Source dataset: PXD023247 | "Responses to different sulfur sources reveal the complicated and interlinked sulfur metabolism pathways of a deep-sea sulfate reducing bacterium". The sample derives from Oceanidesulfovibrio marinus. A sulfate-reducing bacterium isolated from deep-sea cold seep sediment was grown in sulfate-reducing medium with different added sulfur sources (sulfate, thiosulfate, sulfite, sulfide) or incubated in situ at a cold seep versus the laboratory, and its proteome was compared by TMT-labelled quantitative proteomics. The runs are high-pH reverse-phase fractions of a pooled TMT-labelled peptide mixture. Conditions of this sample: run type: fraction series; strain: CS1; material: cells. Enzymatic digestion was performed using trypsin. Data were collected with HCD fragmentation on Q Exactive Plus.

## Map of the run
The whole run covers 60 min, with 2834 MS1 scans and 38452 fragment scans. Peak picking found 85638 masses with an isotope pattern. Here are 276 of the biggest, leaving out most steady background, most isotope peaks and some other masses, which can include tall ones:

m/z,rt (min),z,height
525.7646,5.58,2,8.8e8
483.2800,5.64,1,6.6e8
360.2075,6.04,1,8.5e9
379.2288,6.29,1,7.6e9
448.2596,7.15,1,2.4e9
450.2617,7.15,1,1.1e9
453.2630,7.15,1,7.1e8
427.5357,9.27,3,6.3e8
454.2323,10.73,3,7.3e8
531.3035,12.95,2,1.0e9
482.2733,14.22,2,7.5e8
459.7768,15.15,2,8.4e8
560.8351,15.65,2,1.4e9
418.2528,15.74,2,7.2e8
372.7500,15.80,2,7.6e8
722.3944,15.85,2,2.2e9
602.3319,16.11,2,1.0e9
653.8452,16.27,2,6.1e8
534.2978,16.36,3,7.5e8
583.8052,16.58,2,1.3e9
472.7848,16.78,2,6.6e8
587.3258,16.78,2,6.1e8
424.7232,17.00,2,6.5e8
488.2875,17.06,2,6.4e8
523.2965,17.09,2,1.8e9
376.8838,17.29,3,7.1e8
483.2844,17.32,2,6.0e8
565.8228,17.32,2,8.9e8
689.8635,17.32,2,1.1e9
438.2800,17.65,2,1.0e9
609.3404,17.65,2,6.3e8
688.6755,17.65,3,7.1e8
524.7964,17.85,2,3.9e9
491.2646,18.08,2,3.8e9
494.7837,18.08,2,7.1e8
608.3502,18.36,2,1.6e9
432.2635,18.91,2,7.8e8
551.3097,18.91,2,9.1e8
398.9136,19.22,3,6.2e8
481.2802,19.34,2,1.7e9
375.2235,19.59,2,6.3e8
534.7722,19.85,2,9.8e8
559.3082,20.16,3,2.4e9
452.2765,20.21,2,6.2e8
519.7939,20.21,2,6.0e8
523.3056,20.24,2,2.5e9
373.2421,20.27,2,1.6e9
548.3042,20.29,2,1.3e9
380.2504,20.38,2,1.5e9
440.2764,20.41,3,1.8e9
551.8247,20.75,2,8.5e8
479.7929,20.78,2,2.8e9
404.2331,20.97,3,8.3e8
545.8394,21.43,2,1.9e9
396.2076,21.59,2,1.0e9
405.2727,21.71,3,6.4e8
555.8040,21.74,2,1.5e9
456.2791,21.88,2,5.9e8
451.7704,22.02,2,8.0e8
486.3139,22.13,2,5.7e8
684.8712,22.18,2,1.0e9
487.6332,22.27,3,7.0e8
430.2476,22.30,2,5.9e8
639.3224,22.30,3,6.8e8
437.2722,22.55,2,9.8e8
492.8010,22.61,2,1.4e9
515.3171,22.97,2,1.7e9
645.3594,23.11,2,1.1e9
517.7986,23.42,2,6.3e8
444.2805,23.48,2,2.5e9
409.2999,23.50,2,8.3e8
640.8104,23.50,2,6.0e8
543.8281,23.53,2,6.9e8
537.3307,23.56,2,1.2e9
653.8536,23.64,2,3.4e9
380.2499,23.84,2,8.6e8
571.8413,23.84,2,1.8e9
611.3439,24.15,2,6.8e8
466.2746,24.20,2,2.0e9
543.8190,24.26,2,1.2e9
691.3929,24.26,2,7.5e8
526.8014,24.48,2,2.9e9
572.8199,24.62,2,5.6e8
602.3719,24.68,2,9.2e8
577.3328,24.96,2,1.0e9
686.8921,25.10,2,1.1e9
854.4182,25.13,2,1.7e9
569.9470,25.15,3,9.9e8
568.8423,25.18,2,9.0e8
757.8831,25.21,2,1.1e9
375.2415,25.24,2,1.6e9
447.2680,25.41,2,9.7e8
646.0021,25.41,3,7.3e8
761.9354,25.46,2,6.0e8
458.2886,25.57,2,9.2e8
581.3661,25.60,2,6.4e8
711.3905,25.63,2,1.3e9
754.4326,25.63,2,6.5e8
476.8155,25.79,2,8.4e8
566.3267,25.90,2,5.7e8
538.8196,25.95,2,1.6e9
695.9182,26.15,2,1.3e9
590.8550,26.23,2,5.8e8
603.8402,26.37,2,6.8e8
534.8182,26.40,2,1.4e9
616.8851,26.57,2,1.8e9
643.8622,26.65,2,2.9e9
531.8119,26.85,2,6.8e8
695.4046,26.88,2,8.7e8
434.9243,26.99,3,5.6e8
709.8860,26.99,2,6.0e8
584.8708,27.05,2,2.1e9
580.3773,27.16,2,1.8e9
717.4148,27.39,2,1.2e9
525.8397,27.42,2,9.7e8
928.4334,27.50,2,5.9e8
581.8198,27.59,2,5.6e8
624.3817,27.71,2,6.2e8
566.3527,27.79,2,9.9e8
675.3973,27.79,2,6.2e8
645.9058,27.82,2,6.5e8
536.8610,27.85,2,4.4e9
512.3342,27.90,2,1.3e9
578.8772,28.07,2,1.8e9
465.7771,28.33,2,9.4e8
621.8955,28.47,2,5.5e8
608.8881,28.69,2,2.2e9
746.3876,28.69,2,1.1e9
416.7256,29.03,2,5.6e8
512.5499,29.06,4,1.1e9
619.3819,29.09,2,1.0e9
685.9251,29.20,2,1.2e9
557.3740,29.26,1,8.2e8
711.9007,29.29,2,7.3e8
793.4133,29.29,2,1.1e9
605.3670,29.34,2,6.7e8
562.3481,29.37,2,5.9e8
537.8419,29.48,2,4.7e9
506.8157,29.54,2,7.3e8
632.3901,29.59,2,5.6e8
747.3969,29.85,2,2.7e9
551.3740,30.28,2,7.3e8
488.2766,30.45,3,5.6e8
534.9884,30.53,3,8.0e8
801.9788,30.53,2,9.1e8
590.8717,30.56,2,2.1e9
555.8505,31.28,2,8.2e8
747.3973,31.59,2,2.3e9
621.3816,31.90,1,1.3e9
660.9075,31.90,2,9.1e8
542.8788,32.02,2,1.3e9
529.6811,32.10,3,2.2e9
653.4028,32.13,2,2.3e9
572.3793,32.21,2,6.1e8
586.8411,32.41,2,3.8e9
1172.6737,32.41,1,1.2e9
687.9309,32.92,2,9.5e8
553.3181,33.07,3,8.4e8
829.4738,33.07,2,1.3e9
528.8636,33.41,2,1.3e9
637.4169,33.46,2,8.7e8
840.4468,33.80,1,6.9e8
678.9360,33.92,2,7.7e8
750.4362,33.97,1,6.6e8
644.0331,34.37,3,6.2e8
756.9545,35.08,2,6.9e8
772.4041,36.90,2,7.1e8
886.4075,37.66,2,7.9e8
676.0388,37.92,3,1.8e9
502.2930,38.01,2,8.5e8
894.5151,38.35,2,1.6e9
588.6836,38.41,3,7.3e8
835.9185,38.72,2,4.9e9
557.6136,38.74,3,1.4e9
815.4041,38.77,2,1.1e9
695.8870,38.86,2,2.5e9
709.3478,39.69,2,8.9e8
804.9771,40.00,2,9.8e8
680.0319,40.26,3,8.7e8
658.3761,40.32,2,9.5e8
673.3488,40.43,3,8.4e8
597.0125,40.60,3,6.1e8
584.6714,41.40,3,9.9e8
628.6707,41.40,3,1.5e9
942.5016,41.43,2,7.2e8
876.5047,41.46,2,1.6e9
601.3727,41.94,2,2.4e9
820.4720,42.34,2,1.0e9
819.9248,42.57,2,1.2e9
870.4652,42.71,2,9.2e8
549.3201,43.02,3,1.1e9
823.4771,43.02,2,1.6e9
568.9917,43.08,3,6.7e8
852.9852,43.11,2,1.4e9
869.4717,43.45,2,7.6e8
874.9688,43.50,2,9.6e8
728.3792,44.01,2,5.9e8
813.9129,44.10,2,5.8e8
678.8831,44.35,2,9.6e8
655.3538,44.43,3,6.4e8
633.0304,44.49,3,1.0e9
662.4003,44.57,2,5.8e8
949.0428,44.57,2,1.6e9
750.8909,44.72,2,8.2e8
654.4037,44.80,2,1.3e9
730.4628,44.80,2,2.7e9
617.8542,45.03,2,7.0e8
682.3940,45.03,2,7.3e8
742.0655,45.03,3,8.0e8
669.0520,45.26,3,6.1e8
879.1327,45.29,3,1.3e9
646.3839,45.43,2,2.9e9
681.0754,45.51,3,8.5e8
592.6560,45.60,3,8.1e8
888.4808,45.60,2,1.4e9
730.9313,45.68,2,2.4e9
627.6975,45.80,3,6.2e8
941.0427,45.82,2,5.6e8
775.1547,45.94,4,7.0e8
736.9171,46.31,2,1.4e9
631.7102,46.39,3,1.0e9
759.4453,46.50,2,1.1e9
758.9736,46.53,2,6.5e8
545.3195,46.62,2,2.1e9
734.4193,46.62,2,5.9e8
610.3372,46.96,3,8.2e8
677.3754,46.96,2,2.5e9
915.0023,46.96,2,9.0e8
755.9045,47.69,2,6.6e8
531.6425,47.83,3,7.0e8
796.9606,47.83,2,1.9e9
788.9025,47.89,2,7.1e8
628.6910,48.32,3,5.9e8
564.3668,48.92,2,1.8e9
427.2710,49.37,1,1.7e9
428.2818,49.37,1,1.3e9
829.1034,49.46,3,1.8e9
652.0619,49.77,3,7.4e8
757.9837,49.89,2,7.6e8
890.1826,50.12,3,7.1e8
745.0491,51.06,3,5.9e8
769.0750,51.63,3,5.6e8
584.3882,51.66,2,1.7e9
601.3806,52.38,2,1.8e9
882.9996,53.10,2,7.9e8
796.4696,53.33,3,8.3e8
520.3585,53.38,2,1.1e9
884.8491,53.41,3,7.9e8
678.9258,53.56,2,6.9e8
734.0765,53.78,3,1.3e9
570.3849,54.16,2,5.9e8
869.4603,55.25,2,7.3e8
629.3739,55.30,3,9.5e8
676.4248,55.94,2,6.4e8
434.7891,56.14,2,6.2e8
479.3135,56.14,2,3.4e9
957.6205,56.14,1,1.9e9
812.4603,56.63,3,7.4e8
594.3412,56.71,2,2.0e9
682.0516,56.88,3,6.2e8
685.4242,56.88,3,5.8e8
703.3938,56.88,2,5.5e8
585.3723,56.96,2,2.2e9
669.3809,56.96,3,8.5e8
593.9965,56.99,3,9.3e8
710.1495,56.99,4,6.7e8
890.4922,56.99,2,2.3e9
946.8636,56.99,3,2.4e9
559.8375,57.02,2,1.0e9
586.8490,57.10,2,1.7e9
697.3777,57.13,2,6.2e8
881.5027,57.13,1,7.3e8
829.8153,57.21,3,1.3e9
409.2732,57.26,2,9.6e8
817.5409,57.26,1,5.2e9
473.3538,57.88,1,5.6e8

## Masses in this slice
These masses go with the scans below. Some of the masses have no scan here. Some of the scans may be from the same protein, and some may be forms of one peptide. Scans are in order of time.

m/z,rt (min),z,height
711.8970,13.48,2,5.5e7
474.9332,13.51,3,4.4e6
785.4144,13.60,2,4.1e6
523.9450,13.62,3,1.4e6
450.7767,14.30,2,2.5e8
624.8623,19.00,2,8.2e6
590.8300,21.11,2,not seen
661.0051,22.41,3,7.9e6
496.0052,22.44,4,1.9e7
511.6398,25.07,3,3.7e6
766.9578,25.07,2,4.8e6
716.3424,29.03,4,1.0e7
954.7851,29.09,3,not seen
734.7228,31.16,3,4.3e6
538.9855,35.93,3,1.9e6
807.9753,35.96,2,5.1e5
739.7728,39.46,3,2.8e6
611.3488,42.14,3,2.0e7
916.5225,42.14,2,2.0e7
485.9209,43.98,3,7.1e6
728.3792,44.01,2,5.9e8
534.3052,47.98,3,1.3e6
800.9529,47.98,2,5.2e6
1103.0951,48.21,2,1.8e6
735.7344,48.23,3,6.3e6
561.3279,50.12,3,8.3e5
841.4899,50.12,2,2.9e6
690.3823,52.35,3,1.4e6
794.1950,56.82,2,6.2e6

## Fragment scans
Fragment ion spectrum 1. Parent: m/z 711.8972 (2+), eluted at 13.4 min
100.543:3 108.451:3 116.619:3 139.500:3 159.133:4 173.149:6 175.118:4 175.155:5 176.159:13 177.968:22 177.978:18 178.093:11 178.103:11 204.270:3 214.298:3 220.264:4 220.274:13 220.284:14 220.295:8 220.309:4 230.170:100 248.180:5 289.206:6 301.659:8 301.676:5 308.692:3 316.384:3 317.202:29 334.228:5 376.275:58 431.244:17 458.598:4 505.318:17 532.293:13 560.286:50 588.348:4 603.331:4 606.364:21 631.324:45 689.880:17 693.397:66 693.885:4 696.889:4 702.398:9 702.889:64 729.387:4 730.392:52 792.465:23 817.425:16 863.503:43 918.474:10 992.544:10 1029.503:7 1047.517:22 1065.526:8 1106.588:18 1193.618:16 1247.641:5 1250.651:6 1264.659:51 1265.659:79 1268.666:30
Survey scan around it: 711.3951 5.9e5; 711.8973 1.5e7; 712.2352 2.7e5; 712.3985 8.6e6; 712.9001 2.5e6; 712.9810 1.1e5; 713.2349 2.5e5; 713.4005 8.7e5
First choice: [TMT6plex]-SNEAVSTEK[TMT6plex], probability 99%
From: RidA family protein (E8L03_07315, A0ABX6NDS1)
Peak assignments:
376.275: y1
505.318: y2
606.364: y3
693.397: y4
792.465: y5
863.503: y6
992.544: y7
1106.588: y8
317.202: b1
431.244: b2
560.286: b3
631.324: b4
730.392: b5
817.425: b6
918.474: b7
1047.517: b8
1029.503: b8-H2O
289.206: a1
532.293: a3
603.331: a4
702.398: a5
702.889: prec-H2O++
230.170: intact tag

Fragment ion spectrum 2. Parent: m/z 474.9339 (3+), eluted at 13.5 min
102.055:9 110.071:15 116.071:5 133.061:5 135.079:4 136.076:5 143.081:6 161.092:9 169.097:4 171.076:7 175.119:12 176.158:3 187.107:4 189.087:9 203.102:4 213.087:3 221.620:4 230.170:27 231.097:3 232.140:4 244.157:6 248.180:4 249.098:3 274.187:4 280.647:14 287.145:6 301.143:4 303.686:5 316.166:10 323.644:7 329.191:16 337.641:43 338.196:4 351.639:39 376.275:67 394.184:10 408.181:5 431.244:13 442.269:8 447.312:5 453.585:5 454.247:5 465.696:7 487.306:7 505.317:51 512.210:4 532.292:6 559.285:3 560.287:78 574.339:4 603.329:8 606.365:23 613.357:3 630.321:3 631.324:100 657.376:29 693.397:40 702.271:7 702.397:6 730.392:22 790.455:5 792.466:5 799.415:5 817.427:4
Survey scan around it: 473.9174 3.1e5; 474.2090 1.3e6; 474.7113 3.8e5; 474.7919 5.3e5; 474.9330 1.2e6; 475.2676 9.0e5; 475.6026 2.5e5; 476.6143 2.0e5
Same neutral mass as scan 1, at another charge and at about the same time. Recurring here: that scan's b4, b5, b6, y1, y2, y3, y4 and y5.
First choice: [TMT6plex]-SNEAVSTEK[TMT6plex], probability 99%
From: RidA family protein (E8L03_07315, A0ABX6NDS1)
Peak assignments:
376.275: y1
505.317: y2
606.365: y3
303.686: y3++
693.397: y4
792.466: y5
431.244: b2
560.287: b3
631.324: b4
730.392: b5
817.427: b6
487.306: y2-H2O
244.157: y2-H2O++
338.196: y4-H2O++
799.415: b6-H2O
532.292: a3
603.329: a4
702.397: a5
161.092: int. ST-CO
169.097: int. VS-H2O
171.076: int. ST-H2O
187.107: int. VS
189.087: int. ST
203.102: int. TE-CO
213.087: int. TE-H2O
231.097: int. TE
102.055: immonium E
230.170: intact tag

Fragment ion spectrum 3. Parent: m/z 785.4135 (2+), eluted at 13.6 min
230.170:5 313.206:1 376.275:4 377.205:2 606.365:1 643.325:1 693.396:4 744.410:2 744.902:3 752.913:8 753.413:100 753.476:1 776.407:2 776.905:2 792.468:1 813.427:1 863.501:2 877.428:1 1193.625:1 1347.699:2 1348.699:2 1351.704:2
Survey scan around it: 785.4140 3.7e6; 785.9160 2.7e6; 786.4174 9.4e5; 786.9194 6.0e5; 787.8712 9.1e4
Compared with scan 2, the neutral mass is about 147.03 Da heavier. The peaks in common include scan 2's y1, y3, y4 and y5. Shifted by that mass: that scan's b5 to 877.428 (b6 here).
First choice: [TMT6plex]-M[Oxidation]SNEAVSTEK[TMT6plex], probability 90%
From: RidA family protein (E8L03_07315, A0ABX6NDS1)
Peak assignments:
376.275: y1
606.365: y3
693.396: y4
792.468: y5
863.501: y6
1193.625: y9
377.205: b1
877.428: b6
643.325: b4-CH4SO
813.427: b6-CH4SO
753.413: prec-CH4SO++
776.407: prec-H2O++
776.905: prec-NH3++
230.170: intact tag

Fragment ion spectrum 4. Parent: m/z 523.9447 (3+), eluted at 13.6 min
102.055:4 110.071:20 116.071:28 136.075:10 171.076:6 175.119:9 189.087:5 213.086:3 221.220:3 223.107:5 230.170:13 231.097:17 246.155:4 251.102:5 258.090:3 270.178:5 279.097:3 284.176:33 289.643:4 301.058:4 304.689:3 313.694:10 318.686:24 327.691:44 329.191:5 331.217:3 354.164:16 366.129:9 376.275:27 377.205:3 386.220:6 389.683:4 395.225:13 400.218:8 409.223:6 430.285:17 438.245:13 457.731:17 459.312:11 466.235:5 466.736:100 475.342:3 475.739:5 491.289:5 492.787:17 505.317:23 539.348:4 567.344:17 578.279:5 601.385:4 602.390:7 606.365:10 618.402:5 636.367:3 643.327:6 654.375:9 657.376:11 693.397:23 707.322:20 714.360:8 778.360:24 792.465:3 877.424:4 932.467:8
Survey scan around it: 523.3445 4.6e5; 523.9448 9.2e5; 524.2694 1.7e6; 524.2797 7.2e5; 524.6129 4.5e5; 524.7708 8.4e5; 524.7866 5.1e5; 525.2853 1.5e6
Same neutral mass as scan 3, at another charge and at about the same time. The peaks in common include that scan's b1, b6, y1, y3, y4 and y5.
First choice: [TMT6plex]-M[Oxidation]SNEAVSTEK[TMT6plex], probability 99%
From: RidA family protein (E8L03_07315, A0ABX6NDS1)
Peak assignments:
376.275: y1
505.317: y2
606.365: y3
693.397: y4
792.465: y5
377.205: b1
578.279: b3
707.322: b4
778.360: b5
877.424: b6
643.327: b4-CH4SO
714.360: b5-CH4SO
102.055: immonium E
230.170: intact tag

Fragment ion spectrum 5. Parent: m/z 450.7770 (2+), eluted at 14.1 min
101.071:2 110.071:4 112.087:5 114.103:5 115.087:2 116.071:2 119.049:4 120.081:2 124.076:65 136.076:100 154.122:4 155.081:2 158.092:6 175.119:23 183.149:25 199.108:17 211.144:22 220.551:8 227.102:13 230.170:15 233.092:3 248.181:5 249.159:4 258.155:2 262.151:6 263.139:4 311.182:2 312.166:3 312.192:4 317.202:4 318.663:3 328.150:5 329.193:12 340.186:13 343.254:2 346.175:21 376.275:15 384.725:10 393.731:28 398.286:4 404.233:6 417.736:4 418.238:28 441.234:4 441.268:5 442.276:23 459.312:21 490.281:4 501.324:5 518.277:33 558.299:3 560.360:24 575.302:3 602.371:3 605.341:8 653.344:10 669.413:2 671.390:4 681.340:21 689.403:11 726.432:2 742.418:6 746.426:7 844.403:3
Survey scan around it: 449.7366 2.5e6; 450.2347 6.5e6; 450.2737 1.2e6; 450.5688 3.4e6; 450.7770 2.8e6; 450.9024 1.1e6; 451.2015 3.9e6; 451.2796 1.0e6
First choice: [TMT6plex]-LASPAGR, probability 75% or [TMT6plex]-LASAPGR, probability 10%
The order of two neighbouring residues is in doubt.
From: CTP synthase (pyrG, A0A6P1ZC07), if the peptide is right
Peak assignments for the first candidate:
175.119: y1
558.299: y6
343.254: b1
501.324: b3
669.413: b5
726.432: b6
158.092: y1-NH3
112.087: immonium R-NH3
230.170: intact tag

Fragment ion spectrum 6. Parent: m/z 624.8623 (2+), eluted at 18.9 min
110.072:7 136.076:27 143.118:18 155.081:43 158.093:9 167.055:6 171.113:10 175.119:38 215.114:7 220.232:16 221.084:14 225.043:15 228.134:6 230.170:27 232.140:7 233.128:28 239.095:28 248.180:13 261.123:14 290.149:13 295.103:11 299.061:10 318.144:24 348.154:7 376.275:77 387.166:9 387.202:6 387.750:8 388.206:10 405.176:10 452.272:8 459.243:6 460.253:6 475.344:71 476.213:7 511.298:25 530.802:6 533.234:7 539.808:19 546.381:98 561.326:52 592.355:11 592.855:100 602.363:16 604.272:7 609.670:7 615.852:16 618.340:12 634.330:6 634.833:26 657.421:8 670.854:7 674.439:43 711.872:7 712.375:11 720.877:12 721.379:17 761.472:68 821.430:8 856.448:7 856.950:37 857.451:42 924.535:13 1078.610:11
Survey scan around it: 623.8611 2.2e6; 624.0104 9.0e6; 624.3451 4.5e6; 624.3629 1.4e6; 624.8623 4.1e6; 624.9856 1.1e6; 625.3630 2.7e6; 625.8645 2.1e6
First choice: AVGPYSQAVK[TMT6plex], probability 99%
From: RidA family protein (E8L03_07315, A0ABX6NDS1)
Peak assignments:
376.275: y1
475.344: y2
546.381: y3
674.439: y4
761.472: y5
924.535: y6
511.298: y7++
1078.610: y8
539.808: y8++
171.113: b2
228.134: b3
530.802: y8-H2O++
143.118: a2
615.852: prec-H2O++
318.144: int. GPY
348.154: int. PYS
405.176: int. GPYS
476.213: int. PYSQ
136.076: immonium Y
230.170: intact tag

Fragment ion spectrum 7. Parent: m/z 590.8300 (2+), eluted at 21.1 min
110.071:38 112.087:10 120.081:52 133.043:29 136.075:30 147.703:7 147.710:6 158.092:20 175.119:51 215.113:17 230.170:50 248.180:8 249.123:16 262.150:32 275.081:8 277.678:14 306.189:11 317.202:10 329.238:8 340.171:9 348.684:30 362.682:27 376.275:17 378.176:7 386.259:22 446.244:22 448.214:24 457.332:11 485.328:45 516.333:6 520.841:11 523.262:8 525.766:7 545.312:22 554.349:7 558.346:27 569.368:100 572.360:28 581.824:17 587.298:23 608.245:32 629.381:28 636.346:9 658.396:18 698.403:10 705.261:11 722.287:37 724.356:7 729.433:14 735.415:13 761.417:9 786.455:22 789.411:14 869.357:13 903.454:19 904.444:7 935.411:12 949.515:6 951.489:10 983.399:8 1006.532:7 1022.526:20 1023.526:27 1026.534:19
First choice: [TMT6plex]-SEVIAGYGR, probability 99%
From: Precorrin-3B C(17)-methyltransferase (cobJ, A0ABX6NGY0)
Peak assignments:
175.119: y1
523.262: y5
636.346: y6
735.415: y7
317.202: b1
446.244: b2
545.312: b3
658.396: b4
729.433: b5
786.455: b6
949.515: b7
1006.532: b8
158.092: y1-NH3
215.113: y2-NH3
378.176: y3-NH3
581.824: prec-H2O++
112.087: immonium R-NH3
136.075: immonium Y
230.170: intact tag
Probably co-isolated: [TMT6plex]-VGVSGC[Carbamidomethyl]NFNC[Carbamidomethyl]GESR [z=3] - y2 262.150, b2 386.259, y4 448.214, b3 485.328, b4 572.360, y5 608.245, b5 629.381, y6 722.287, b6 789.411, y7 869.357, b7 903.454, y8 983.399

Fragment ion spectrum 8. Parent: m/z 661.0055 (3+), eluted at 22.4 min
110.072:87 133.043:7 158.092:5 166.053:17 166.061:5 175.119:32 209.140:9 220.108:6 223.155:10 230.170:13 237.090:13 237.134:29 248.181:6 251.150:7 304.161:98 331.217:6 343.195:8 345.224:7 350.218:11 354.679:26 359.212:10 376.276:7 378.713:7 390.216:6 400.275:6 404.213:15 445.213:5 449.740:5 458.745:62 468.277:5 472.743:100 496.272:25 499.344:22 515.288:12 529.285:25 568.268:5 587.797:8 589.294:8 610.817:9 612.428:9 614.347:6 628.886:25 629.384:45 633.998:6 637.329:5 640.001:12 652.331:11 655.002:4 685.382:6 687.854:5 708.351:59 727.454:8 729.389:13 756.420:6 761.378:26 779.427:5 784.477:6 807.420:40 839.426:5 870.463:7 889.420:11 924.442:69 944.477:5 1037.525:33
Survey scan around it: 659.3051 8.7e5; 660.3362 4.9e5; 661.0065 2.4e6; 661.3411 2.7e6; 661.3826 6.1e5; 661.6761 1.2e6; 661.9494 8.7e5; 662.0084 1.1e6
First choice: [TMT6plex]-EHPDVHIYTAAVDER, probability 99%
From: Uracil phosphoribosyltransferase (upp, A0A6P1ZEZ9)
Peak assignments:
175.119: y1
304.161: y2
589.294: y5
761.378: y7
924.442: y8
1037.525: y9
587.797: y10++
637.329: y11++
359.212: b1
496.272: b2
708.351: b4
354.679: b4++
807.420: b5
404.213: b5++
944.477: b6
472.743: b6++
529.285: b7++
610.817: b8++
839.426: b13++
158.092: y1-NH3
652.331: b9-H2O++
687.854: b10-H2O++
331.217: a1
468.277: a2
779.427: a5
655.002: prec-H2O+++
209.140: int. VH-CO
223.155: int. HI-CO
237.134: int. VH
251.150: int. HI
343.195: int. TAAV
350.218: int. VHI
110.072: immonium H
230.170: intact tag

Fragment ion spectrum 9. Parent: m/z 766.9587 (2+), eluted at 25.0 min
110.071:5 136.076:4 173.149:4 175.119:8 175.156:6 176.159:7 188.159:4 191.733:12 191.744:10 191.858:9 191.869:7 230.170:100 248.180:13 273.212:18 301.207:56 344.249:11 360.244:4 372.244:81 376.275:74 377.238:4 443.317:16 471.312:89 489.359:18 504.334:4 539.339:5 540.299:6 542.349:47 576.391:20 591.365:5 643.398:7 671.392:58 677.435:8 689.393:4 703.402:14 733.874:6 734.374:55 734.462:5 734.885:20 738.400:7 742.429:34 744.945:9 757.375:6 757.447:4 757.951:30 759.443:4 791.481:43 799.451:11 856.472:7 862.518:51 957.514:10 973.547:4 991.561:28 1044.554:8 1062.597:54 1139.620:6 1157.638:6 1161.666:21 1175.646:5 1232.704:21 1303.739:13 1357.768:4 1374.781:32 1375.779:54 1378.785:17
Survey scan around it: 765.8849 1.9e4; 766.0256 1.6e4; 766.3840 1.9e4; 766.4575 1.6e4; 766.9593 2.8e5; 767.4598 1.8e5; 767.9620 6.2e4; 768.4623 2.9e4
First choice: [TMT6plex]-AAVAEAGGTSLK[TMT6plex], probability 99%
From: RidA family protein (E8L03_07315, A0ABX6NDS1)
Peak assignments:
376.275: y1
489.359: y2
576.391: y3
677.435: y4
734.462: y5
791.481: y6
862.518: y7
991.561: y8
1062.597: y9
1161.666: y10
1232.704: y11
301.207: b1
372.244: b2
471.312: b3
542.349: b4
671.392: b5
742.429: b6
799.451: b7
856.472: b8
957.514: b9
1044.554: b10
1157.638: b11
973.547: y8-H2O
1139.620: b11-H2O
273.212: a1
344.249: a2
443.317: a3
643.398: a5
757.951: prec-H2O++
230.170: intact tag

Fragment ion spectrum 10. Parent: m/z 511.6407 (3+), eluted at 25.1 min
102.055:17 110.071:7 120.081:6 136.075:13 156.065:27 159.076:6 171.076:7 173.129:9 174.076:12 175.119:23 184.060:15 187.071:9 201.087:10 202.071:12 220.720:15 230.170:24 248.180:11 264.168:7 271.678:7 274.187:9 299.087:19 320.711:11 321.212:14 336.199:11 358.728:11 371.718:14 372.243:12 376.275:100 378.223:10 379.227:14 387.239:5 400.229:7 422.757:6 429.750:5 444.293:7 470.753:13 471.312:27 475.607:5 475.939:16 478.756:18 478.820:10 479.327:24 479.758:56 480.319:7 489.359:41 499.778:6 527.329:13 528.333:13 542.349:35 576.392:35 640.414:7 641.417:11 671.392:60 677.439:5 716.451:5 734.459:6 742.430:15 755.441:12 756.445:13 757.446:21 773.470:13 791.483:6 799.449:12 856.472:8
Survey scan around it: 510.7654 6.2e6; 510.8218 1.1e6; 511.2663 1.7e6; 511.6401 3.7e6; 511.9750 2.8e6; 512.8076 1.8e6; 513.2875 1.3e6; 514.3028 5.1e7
Same neutral mass as scan 9, in a different charge state and at about the same time. Shared peaks include that scan's b7, b8, y1, y2, y3, y4, y5 and y6.
First choice: [TMT6plex]-AAVAEAGGTSLK[TMT6plex], probability 99%
From: RidA family protein (E8L03_07315, A0ABX6NDS1)
Peak assignments:
376.275: y1
489.359: y2
576.392: y3
677.439: y4
734.459: y5
791.483: y6
372.243: b2
471.312: b3
542.349: b4
671.392: b5
742.430: b6
799.449: b7
856.472: b8
716.451: y5-H2O
358.728: y5-H2O++
773.470: y6-H2O
387.239: y6-H2O++
422.757: y7-H2O++
159.076: int. GT
201.087: int. AE
102.055: immonium E
230.170: intact tag

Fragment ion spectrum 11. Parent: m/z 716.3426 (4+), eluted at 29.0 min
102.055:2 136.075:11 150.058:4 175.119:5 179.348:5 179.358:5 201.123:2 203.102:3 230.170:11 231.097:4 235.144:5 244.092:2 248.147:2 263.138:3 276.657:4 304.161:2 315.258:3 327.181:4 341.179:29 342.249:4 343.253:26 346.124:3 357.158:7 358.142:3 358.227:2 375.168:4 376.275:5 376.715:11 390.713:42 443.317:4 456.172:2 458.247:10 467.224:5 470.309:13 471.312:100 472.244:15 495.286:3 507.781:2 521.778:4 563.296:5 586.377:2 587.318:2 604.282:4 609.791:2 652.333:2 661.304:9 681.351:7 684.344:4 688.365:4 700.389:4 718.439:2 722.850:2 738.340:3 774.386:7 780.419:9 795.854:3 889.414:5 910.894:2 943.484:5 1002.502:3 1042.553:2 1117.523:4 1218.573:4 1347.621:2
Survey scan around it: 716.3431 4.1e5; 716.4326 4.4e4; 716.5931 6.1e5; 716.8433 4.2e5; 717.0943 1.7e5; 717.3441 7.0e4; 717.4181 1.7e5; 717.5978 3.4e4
First choice: [TMT6plex]-QHGEVYVTEDGAETDLDLGHYER, probability 99%
From: CTP synthase (pyrG, A0A6P1ZC07)
Peak assignments:
175.119: y1
304.161: y2
467.224: y3
604.282: y4
661.304: y5
774.386: y6
889.414: y7
1002.502: y8
1117.523: y9
1218.573: y10
609.791: y10++
1347.621: y11
738.340: y13++
795.854: y14++
910.894: y16++
358.227: b1
495.286: b2
248.147: b2++
276.657: b3++
681.351: b4
341.179: b4++
780.419: b5
390.713: b5++
943.484: b6
472.244: b6++
1042.553: b7
521.778: b7++
722.850: b11++
563.296: b8-H2O++
201.123: int. VT
203.102: int. TE-CO
231.097: int. TE
235.144: int. VY-CO
244.092: int. DGA
263.138: int. VY
346.124: int. TED
102.055: immonium E
136.075: immonium Y
230.170: intact tag

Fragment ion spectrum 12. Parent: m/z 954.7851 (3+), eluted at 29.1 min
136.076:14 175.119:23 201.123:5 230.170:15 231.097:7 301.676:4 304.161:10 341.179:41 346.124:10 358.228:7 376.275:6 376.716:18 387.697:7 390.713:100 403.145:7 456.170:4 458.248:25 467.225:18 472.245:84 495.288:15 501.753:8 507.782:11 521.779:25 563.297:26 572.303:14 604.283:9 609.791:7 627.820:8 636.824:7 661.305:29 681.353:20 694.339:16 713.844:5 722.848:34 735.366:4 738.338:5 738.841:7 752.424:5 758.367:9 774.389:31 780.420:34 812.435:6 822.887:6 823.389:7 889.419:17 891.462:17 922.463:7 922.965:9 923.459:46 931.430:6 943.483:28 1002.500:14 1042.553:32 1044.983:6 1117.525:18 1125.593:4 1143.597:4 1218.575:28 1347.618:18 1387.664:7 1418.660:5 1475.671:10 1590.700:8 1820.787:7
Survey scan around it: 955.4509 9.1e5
The same neutral mass as scan 11, at another charge and at about the same time. Recurring here: scan 11's y6, y7, y8, y9, y10, y10++, y11 and y13++.
First choice: [TMT6plex]-QHGEVYVTEDGAETDLDLGHYER, probability 99%
From: CTP synthase (pyrG, A0A6P1ZC07)
Peak assignments:
175.119: y1
304.161: y2
467.225: y3
604.283: y4
661.305: y5
774.389: y6
387.697: y6++
889.419: y7
1002.500: y8
501.753: y8++
1117.525: y9
1218.575: y10
609.791: y10++
1347.618: y11
1418.660: y12
1475.671: y13
738.338: y13++
1590.700: y14
1820.787: y16
358.228: b1
495.288: b2
681.353: b4
341.179: b4++
780.420: b5
390.713: b5++
943.483: b6
472.245: b6++
1042.553: b7
521.779: b7++
1143.597: b8
572.303: b8++
636.824: b9++
1387.664: b10
694.339: b10++
722.848: b11++
758.367: b12++
822.887: b13++
1044.983: b17++
1125.593: b8-H2O
563.297: b8-H2O++
627.820: b9-H2O++
713.844: b11-H2O++
752.424: a5
201.123: int. VT
231.097: int. TE
346.124: int. TED
403.145: int. TEDG
136.076: immonium Y
230.170: intact tag
738.841: y13++ M+1
823.389: b13++ M+1

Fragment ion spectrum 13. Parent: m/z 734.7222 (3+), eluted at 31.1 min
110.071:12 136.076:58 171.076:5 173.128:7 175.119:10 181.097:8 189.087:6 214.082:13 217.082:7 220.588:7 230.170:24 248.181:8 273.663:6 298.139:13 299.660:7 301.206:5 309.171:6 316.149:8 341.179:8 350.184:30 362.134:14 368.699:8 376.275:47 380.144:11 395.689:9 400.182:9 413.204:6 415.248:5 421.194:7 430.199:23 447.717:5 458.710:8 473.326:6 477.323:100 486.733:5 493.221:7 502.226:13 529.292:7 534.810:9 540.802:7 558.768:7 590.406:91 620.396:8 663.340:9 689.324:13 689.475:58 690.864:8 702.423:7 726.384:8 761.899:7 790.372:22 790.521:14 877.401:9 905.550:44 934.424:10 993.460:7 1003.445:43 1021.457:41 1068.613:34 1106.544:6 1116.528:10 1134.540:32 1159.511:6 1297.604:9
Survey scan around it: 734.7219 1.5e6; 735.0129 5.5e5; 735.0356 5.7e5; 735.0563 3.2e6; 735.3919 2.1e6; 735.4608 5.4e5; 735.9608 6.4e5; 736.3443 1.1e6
First choice: [TMT6plex]-ANNC[Carbamidomethyl]TSGSIYN[Deamidated]TVITK[TMT6plex], probability 90%
From: CTP synthase (pyrG, A0A6P1ZC07)
Peak assignments:
376.275: y1
477.323: y2
590.406: y3
689.475: y4
790.521: y5
905.550: y6
1068.613: y7
534.810: y7++
301.206: b1
415.248: b2
529.292: b3
689.324: b4
790.372: b5
877.401: b6
934.424: b7
1021.457: b8
1134.540: b9
1297.604: b10
1003.445: b8-H2O
1116.528: b9-H2O
993.460: a8
1106.544: a9
171.076: int. TS-H2O
189.087: int. TS
217.082: int. N[Deamidated]T
298.139: int. N[Deamidated]TV-H2O
316.149: int. N[Deamidated]TV
362.134: int. YN[Deamidated]T-H2O
380.144: int. YN[Deamidated]T
136.076: immonium Y
230.170: intact tag

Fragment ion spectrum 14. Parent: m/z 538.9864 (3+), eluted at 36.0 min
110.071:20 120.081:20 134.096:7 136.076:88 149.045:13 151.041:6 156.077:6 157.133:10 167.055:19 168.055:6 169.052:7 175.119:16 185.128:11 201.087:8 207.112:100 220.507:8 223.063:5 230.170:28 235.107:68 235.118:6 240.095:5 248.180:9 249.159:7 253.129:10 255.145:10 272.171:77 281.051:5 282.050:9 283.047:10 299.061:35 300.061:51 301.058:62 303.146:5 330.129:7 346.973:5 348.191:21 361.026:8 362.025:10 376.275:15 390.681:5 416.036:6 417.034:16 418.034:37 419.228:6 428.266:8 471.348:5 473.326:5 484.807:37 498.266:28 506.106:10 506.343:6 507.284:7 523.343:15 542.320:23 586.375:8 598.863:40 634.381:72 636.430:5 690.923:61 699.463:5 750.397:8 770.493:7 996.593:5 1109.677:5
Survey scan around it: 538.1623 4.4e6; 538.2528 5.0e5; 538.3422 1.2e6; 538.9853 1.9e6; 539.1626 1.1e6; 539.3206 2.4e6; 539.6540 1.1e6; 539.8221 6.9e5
First choice: AYLALDLK[TMT6plex]PEPR, probability 99%
From: Type I-C CRISPR-associated protein Cas7/Csd2 (cas7c, A0ABX6NI78)
Peak assignments:
175.119: y1
272.171: y2
498.266: y4
428.266: y5++
484.807: y6++
542.320: y7++
598.863: y8++
634.381: y9++
690.923: y10++
235.107: b2
348.191: b3
419.228: b4
255.145: y2-NH3
207.112: a2
157.133: int. LA-CO
185.128: int. LA
471.348: int. LK[TMT6plex]
586.375: int. DLK[TMT6plex]
699.463: int. LDLK[TMT6plex]
136.076: immonium Y
230.170: intact tag

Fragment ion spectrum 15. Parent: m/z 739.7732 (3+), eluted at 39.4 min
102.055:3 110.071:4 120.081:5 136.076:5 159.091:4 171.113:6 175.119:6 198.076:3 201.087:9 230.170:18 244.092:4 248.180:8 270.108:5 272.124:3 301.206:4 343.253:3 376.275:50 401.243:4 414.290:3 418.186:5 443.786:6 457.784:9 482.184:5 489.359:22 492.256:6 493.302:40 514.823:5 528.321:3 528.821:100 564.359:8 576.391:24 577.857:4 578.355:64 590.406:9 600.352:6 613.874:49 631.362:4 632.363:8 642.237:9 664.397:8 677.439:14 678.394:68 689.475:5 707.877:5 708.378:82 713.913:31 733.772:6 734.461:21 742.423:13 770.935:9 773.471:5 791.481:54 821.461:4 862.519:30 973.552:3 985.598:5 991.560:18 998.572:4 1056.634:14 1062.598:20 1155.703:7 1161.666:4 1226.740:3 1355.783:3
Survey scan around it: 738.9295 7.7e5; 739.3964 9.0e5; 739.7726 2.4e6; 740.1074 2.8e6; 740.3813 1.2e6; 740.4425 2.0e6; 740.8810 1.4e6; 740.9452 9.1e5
Compared with scan 9, this peptide measures about 684.39 Da heavier. Shared peaks include scan 9's y3, y4, y5, y6, y7, y8, y9 and y10. Moved by the same mass: scan 9's b1 to 985.598 (b7 here), b2 to 1056.634 (b8 here), b3 to 1155.703 (b9 here), b4 to 1226.740 (b10 here), b5 to 1355.783 (b11 here).
First choice: [TMT6plex]-RSLTNLAAVAEAGGTSLK[TMT6plex], probability 99%
From: RidA family protein (E8L03_07315, A0ABX6NDS1)
Peak assignments:
376.275: y1
489.359: y2
576.391: y3
677.439: y4
734.461: y5
791.481: y6
862.519: y7
991.560: y8
1062.598: y9
1161.666: y10
401.243: b5++
457.784: b6++
985.598: b7
493.302: b7++
1056.634: b8
528.821: b8++
1155.703: b9
578.355: b9++
1226.740: b10
613.874: b10++
1355.783: b11
678.394: b11++
713.913: b12++
742.423: b13++
770.935: b14++
821.461: b15++
773.471: y6-H2O
973.552: y8-H2O
733.772: prec-H2O+++
171.113: int. AV
201.087: int. AE
272.124: int. AEA
102.055: immonium E
230.170: intact tag

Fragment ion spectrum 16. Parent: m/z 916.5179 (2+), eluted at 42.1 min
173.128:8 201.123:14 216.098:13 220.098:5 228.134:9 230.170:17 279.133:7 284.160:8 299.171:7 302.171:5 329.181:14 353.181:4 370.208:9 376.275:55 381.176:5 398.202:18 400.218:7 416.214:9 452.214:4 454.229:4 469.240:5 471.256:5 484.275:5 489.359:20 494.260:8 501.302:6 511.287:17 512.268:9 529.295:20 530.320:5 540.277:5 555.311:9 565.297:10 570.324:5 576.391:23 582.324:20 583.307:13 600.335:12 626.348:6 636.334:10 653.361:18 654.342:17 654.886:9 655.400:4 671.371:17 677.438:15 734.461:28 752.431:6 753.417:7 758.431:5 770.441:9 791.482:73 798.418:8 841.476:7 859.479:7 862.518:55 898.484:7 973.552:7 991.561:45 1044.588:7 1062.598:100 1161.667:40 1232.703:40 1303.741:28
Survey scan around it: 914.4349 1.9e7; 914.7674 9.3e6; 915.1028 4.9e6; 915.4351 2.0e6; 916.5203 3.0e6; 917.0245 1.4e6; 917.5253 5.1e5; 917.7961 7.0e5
Relative to scan 9, the neutral mass is about 299.12 Da heavier. The peaks in common include that scan's y4, y5, y6, y7, y8, y9, y10 and y11. Moved by the same mass: scan 9's b1 to 600.335 (b6 here), b2 to 671.371 (b7 here), b3 to 770.441 (b8 here), b4 to 841.476 (b9 here).
First choice: SLTNLAAVAEAGGTSLK[TMT6plex], probability 99%
From: RidA family protein (E8L03_07315, A0ABX6NDS1)
Peak assignments:
376.275: y1
489.359: y2
576.391: y3
677.438: y4
734.461: y5
791.482: y6
862.518: y7
991.561: y8
1062.598: y9
1161.667: y10
1232.703: y11
1303.741: y12
201.123: b2
302.171: b3
416.214: b4
529.295: b5
600.335: b6
671.371: b7
770.441: b8
841.476: b9
973.552: y8-H2O
1044.588: y9-H2O
284.160: b3-H2O
398.202: b4-H2O
511.287: b5-H2O
512.268: b5-NH3
582.324: b6-H2O
583.307: b6-NH3
653.361: b7-H2O
654.342: b7-NH3
752.431: b8-H2O
753.417: b8-NH3
173.128: a2
501.302: a5
216.098: int. TN
228.134: int. NL
299.171: int. NLA
329.181: int. LTN
370.208: int. NLAA
400.218: int. TNLA
230.170: intact tag

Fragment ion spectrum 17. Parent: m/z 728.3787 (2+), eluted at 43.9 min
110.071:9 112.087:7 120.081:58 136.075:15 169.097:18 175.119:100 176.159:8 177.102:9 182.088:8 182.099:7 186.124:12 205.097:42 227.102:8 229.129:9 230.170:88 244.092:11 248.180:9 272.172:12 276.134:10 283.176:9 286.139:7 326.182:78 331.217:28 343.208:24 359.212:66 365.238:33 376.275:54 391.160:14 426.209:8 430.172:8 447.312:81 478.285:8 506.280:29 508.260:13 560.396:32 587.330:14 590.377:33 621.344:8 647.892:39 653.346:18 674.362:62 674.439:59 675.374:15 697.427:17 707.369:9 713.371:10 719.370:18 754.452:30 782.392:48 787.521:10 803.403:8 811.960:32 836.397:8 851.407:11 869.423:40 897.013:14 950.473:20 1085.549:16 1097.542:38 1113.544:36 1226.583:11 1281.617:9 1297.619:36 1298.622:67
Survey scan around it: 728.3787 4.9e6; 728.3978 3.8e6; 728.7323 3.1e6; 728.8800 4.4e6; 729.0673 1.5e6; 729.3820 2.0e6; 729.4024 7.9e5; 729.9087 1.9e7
First choice: [TMT6plex]-EFFESPFPAR, probability 99%
From: RidA family protein (E8L03_07315, A0ABX6NDS1)
Peak assignments:
175.119: y1
343.208: y3
587.330: y5
674.362: y6
803.403: y7
950.473: y8
1097.542: y9
359.212: b1
506.280: b2
653.346: b3
782.392: b4
869.423: b5
1113.544: b7
229.129: y2-NH3
326.182: y3-NH3
851.407: b5-H2O
331.217: a1
478.285: a2
1085.549: a7
719.370: prec-H2O++
169.097: int. PA
112.087: immonium R-NH3
120.081: immonium F
230.170: intact tag

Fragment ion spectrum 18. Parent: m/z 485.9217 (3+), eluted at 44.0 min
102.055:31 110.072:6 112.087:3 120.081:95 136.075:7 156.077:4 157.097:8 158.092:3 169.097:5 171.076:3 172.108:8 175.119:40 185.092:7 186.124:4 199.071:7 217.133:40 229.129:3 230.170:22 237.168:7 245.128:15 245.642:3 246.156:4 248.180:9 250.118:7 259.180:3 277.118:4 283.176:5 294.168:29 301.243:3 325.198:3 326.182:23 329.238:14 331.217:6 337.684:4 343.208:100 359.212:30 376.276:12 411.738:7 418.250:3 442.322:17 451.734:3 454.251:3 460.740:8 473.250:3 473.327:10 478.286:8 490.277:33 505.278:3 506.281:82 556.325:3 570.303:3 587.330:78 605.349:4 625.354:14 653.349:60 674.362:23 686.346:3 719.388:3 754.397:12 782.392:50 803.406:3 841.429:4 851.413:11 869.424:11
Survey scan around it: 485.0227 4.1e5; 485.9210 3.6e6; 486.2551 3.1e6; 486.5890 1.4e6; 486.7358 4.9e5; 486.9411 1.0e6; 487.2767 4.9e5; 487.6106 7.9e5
Same neutral mass as scan 17, at another charge and at about the same time. The peaks in common include scan 17's b3, b4, b5, y1, y3, y5, y6 and y7.
First choice: [TMT6plex]-EFFESPFPAR, probability 99%
From: RidA family protein (E8L03_07315, A0ABX6NDS1)
Peak assignments:
175.119: y1
246.156: y2
343.208: y3
172.108: y3++
490.277: y4
245.642: y4++
587.330: y5
294.168: y5++
674.362: y6
337.684: y6++
803.406: y7
359.212: b1
506.281: b2
653.349: b3
782.392: b4
869.424: b5
158.092: y1-NH3
229.129: y2-NH3
325.198: y3-H2O
326.182: y3-NH3
473.250: y4-NH3
570.303: y5-NH3
851.413: b5-H2O
331.217: a1
478.286: a2
625.354: a3
754.397: a4
841.429: a5
157.097: int. SP-CO
169.097: int. PA
185.092: int. SP
217.133: int. PF-CO
245.128: int. PF
277.118: int. FE
102.055: immonium E
112.087: immonium R-NH3
120.081: immonium F
230.170: intact tag

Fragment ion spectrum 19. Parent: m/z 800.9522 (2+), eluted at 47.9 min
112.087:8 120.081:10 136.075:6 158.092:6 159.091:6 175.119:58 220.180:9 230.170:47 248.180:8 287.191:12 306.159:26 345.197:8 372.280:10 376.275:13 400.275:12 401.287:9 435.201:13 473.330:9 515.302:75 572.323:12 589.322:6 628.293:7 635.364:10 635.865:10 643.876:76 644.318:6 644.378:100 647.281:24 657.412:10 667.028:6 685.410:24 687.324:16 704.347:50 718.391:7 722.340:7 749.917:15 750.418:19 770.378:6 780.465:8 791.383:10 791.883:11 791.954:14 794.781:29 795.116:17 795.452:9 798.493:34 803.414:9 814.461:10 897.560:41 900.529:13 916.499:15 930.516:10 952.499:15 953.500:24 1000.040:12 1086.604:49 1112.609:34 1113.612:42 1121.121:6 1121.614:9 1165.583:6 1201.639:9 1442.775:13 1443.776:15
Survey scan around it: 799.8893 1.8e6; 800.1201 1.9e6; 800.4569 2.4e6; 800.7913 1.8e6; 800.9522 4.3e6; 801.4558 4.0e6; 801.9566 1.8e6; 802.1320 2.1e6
First choice: [TMT6plex]-GLDGILVPGGFGNR, probability 99%
From: CTP synthase (pyrG, A0A6P1ZC07)
Peak assignments:
175.119: y1
704.347: y7
803.414: y8
916.499: y9
1086.604: y11
1201.639: y12
287.191: b1
400.275: b2
515.302: b3
572.323: b4
685.410: b5
798.493: b6
897.560: b7
158.092: y1-NH3
687.324: y7-NH3
372.280: a2
657.412: a5
791.954: prec-H2O++
112.087: immonium R-NH3
120.081: immonium F
230.170: intact tag
Probably co-isolated: [TMT6plex]-RAELDK[TMT6plex]DPDAIWEILR [z=3] - y3 401.287, b5 814.461, y7 900.529, y9 1112.609

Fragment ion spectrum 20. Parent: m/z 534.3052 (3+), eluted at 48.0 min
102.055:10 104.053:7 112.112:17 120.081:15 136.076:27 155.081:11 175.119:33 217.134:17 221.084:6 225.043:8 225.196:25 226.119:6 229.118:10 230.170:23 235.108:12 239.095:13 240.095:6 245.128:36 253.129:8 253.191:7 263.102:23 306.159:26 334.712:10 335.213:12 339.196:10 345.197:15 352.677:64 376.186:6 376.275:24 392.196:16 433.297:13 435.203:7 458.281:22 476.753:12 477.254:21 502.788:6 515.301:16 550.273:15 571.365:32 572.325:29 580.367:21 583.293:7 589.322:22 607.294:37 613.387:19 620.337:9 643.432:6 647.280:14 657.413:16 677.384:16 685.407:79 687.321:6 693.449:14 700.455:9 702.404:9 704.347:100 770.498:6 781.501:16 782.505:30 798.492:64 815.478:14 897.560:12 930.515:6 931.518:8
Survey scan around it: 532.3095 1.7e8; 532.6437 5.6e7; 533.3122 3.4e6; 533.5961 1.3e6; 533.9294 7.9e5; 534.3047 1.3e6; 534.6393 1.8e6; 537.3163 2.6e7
The same neutral mass as scan 19, in a different charge state and at about the same time. The peaks in common include that scan's b3, b4, b5, b6, b7, y1 and y7.
First choice: [TMT6plex]-GLDGILVPGGFGNR, probability 99%
From: CTP synthase (pyrG, A0A6P1ZC07)
Peak assignments:
175.119: y1
550.273: y5
607.294: y6
704.347: y7
352.677: y7++
515.301: b3
572.325: b4
685.407: b5
798.492: b6
897.560: b7
687.321: y7-NH3
657.413: a5
770.498: a6
120.081: immonium F
230.170: intact tag

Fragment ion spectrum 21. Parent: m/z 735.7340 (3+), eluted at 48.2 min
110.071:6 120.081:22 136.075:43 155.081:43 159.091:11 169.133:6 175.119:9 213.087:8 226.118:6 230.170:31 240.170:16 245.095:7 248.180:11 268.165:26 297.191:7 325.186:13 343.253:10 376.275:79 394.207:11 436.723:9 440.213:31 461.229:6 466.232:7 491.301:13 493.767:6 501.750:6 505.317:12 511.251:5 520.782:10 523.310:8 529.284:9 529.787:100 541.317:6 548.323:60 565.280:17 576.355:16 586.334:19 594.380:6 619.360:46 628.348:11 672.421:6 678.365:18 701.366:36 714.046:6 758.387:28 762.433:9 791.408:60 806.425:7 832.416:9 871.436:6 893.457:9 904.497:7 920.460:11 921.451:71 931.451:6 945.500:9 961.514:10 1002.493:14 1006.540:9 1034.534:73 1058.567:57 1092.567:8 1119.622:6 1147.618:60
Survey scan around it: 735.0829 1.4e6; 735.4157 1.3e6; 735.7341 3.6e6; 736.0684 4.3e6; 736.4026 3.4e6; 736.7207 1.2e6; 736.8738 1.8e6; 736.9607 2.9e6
First choice: [TMT6plex]-LNEN[Deamidated]GYILPGLGDAGDK[TMT6plex], probability 98%
From: Uracil phosphoribosyltransferase (upp, A0A6P1ZEZ9)
Peak assignments:
376.275: y1
491.301: y2
548.323: y3
619.360: y4
791.408: y6
904.497: y7
961.514: y8
1058.567: y9
529.787: y9++
343.253: b1
586.334: b3
701.366: b4
758.387: b5
921.451: b6
1034.534: b7
1147.618: b8
520.782: y9-H2O++
893.457: a6
1006.540: a7
1119.622: a8
155.081: int. PG
268.165: int. LPG
325.186: int. PGLG
440.213: int. PGLGD
511.251: int. PGLGDA
136.075: immonium Y
230.170: intact tag

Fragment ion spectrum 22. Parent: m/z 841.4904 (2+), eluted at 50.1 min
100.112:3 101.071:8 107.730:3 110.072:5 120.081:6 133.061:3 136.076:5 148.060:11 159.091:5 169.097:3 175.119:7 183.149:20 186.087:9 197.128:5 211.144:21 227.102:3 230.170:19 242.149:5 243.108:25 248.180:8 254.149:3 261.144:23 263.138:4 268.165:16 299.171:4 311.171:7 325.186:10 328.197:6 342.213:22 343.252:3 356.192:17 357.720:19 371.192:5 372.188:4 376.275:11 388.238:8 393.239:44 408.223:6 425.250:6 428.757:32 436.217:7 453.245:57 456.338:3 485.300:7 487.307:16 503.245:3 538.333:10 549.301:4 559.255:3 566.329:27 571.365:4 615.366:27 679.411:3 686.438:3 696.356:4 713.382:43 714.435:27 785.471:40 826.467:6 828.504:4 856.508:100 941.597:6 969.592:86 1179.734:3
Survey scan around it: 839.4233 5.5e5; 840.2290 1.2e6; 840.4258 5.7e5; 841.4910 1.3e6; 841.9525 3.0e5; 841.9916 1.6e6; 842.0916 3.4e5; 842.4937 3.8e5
First choice: [TMT6plex]-SAVQVAALPLGGQIE, probability 99%
From: RidA family protein (E8L03_07315, A0ABX6NDS1)
Peak assignments:
148.060: y1
261.144: y2
503.245: y5
713.382: y7
826.467: y8
388.238: b2
487.307: b3
615.366: b4
714.435: b5
785.471: b6
856.508: b7
969.592: b8
1179.734: b10
371.192: y3-H2O
696.356: y7-NH3
686.438: a5
941.597: a8
183.149: int. LP-CO
186.087: int. GQ
211.144: int. LP
242.149: int. QI
243.108: int. GGQ
268.165: int. PLG
299.171: int. AVQ
325.186: int. PLGG
356.192: int. LGGQ
453.245: int. PLGGQ
566.329: int. PLGGQI
101.071: immonium Q
230.170: intact tag

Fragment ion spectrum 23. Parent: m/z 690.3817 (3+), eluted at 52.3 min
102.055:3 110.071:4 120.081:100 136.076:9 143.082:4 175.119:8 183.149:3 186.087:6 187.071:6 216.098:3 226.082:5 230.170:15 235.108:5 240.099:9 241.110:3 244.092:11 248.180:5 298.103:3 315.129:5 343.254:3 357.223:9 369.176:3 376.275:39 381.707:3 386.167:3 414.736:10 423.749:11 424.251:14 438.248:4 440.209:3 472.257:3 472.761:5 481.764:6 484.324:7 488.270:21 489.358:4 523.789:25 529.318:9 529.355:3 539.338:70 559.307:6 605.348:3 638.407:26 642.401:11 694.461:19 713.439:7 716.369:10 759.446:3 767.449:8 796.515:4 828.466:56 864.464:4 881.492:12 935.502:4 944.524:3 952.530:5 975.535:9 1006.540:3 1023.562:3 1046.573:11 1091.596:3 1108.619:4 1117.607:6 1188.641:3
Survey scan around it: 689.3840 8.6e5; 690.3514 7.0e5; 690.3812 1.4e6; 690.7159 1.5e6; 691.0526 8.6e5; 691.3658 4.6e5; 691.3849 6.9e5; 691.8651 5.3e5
First choice: [TMT6plex]-LADIADFAAANEVYK[TMT6plex], probability 99%
From: RidA family protein (E8L03_07315, A0ABX6NDS1)
Peak assignments:
376.275: y1
539.338: y2
638.407: y3
767.449: y4
881.492: y5
952.530: y6
1023.562: y7
343.254: b1
529.318: b3
642.401: b4
713.439: b5
828.466: b6
975.535: b7
1046.573: b8
1117.607: b9
1188.641: b10
864.464: y5-NH3
935.502: y6-NH3
1006.540: y7-NH3
143.082: int. AA
186.087: int. AN
187.071: int. AD
216.098: int. NE-CO
226.082: int. NE-H2O
244.092: int. NE
315.129: int. ANE
386.167: int. AANE
102.055: immonium E
120.081: immonium F
136.076: immonium Y
230.170: intact tag

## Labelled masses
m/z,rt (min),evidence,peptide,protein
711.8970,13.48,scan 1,[TMT6plex]-SNEAVSTEK[TMT6plex],RidA family protein (A0ABX6NDS1)
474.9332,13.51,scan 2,[TMT6plex]-SNEAVSTEK[TMT6plex],RidA family protein (A0ABX6NDS1)
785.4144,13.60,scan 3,[TMT6plex]-M[Oxidation]SNEAVSTEK[TMT6plex],RidA family protein (A0ABX6NDS1)
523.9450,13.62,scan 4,[TMT6plex]-M[Oxidation]SNEAVSTEK[TMT6plex],RidA family protein (A0ABX6NDS1)
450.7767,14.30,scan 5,[TMT6plex]-LASPAGR (uncertain),"pyrG, if the peptide is right"
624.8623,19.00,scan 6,AVGPYSQAVK[TMT6plex],RidA family protein (A0ABX6NDS1)
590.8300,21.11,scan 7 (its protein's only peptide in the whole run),[TMT6plex]-SEVIAGYGR,cobJ (rests on one peptide)
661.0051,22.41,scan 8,[TMT6plex]-EHPDVHIYTAAVDER,upp
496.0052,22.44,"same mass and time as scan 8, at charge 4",[TMT6plex]-EHPDVHIYTAAVDER,upp
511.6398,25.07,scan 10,[TMT6plex]-AAVAEAGGTSLK[TMT6plex],RidA family protein (A0ABX6NDS1)
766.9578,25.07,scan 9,[TMT6plex]-AAVAEAGGTSLK[TMT6plex],RidA family protein (A0ABX6NDS1)
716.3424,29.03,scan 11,[TMT6plex]-QHGEVYVTEDGAETDLDLGHYER,pyrG
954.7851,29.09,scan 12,[TMT6plex]-QHGEVYVTEDGAETDLDLGHYER,pyrG
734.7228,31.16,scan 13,[TMT6plex]-ANNC[Carbamidomethyl]TSGSIYN[Deamidated]TVITK[TMT6plex],pyrG
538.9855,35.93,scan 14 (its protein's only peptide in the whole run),AYLALDLK[TMT6plex]PEPR,cas7c (rests on one peptide)
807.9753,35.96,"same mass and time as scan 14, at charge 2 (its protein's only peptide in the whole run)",AYLALDLK[TMT6plex]PEPR,cas7c (rests on one peptide)
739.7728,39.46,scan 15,[TMT6plex]-RSLTNLAAVAEAGGTSLK[TMT6plex],RidA family protein (A0ABX6NDS1)
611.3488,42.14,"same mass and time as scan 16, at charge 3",SLTNLAAVAEAGGTSLK[TMT6plex],RidA family protein (A0ABX6NDS1)
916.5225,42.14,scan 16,SLTNLAAVAEAGGTSLK[TMT6plex],RidA family protein (A0ABX6NDS1)
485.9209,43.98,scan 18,[TMT6plex]-EFFESPFPAR,RidA family protein (A0ABX6NDS1)
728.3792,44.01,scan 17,[TMT6plex]-EFFESPFPAR,RidA family protein (A0ABX6NDS1)
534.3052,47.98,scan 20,[TMT6plex]-GLDGILVPGGFGNR,pyrG
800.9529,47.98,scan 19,[TMT6plex]-GLDGILVPGGFGNR,pyrG
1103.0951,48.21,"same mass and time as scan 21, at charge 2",[TMT6plex]-LNEN[Deamidated]GYILPGLGDAGDK[TMT6plex],upp
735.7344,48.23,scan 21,[TMT6plex]-LNEN[Deamidated]GYILPGLGDAGDK[TMT6plex],upp
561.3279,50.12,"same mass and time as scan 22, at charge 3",[TMT6plex]-SAVQVAALPLGGQIE,RidA family protein (A0ABX6NDS1)
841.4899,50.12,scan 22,[TMT6plex]-SAVQVAALPLGGQIE,RidA family protein (A0ABX6NDS1)
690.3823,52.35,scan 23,[TMT6plex]-LADIADFAAANEVYK[TMT6plex],RidA family protein (A0ABX6NDS1)
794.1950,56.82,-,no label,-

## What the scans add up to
- Scans 1, 2, 3, 4, 6, 9, 10, 15, 16, 17, 18, 22 and 23: 9 peptides of RidA family protein (E8L03_07315, A0ABX6NDS1). These scans cover residues 1-10, 14-23, 54-71 and 80-119 of its 128 residues.
- Scans 8 and 21: 2 peptides of Uracil phosphoribosyltransferase (upp, A0A6P1ZEZ9). These scans cover residues 171-202 of its 207 residues.
- Scans 11, 12, 13, 19 and 20: 3 peptides of CTP synthase (pyrG, A0A6P1ZC07). These scans cover residues 56-78, 87-102 and 345-358 of its 543 residues. Scan 5 may belong here too.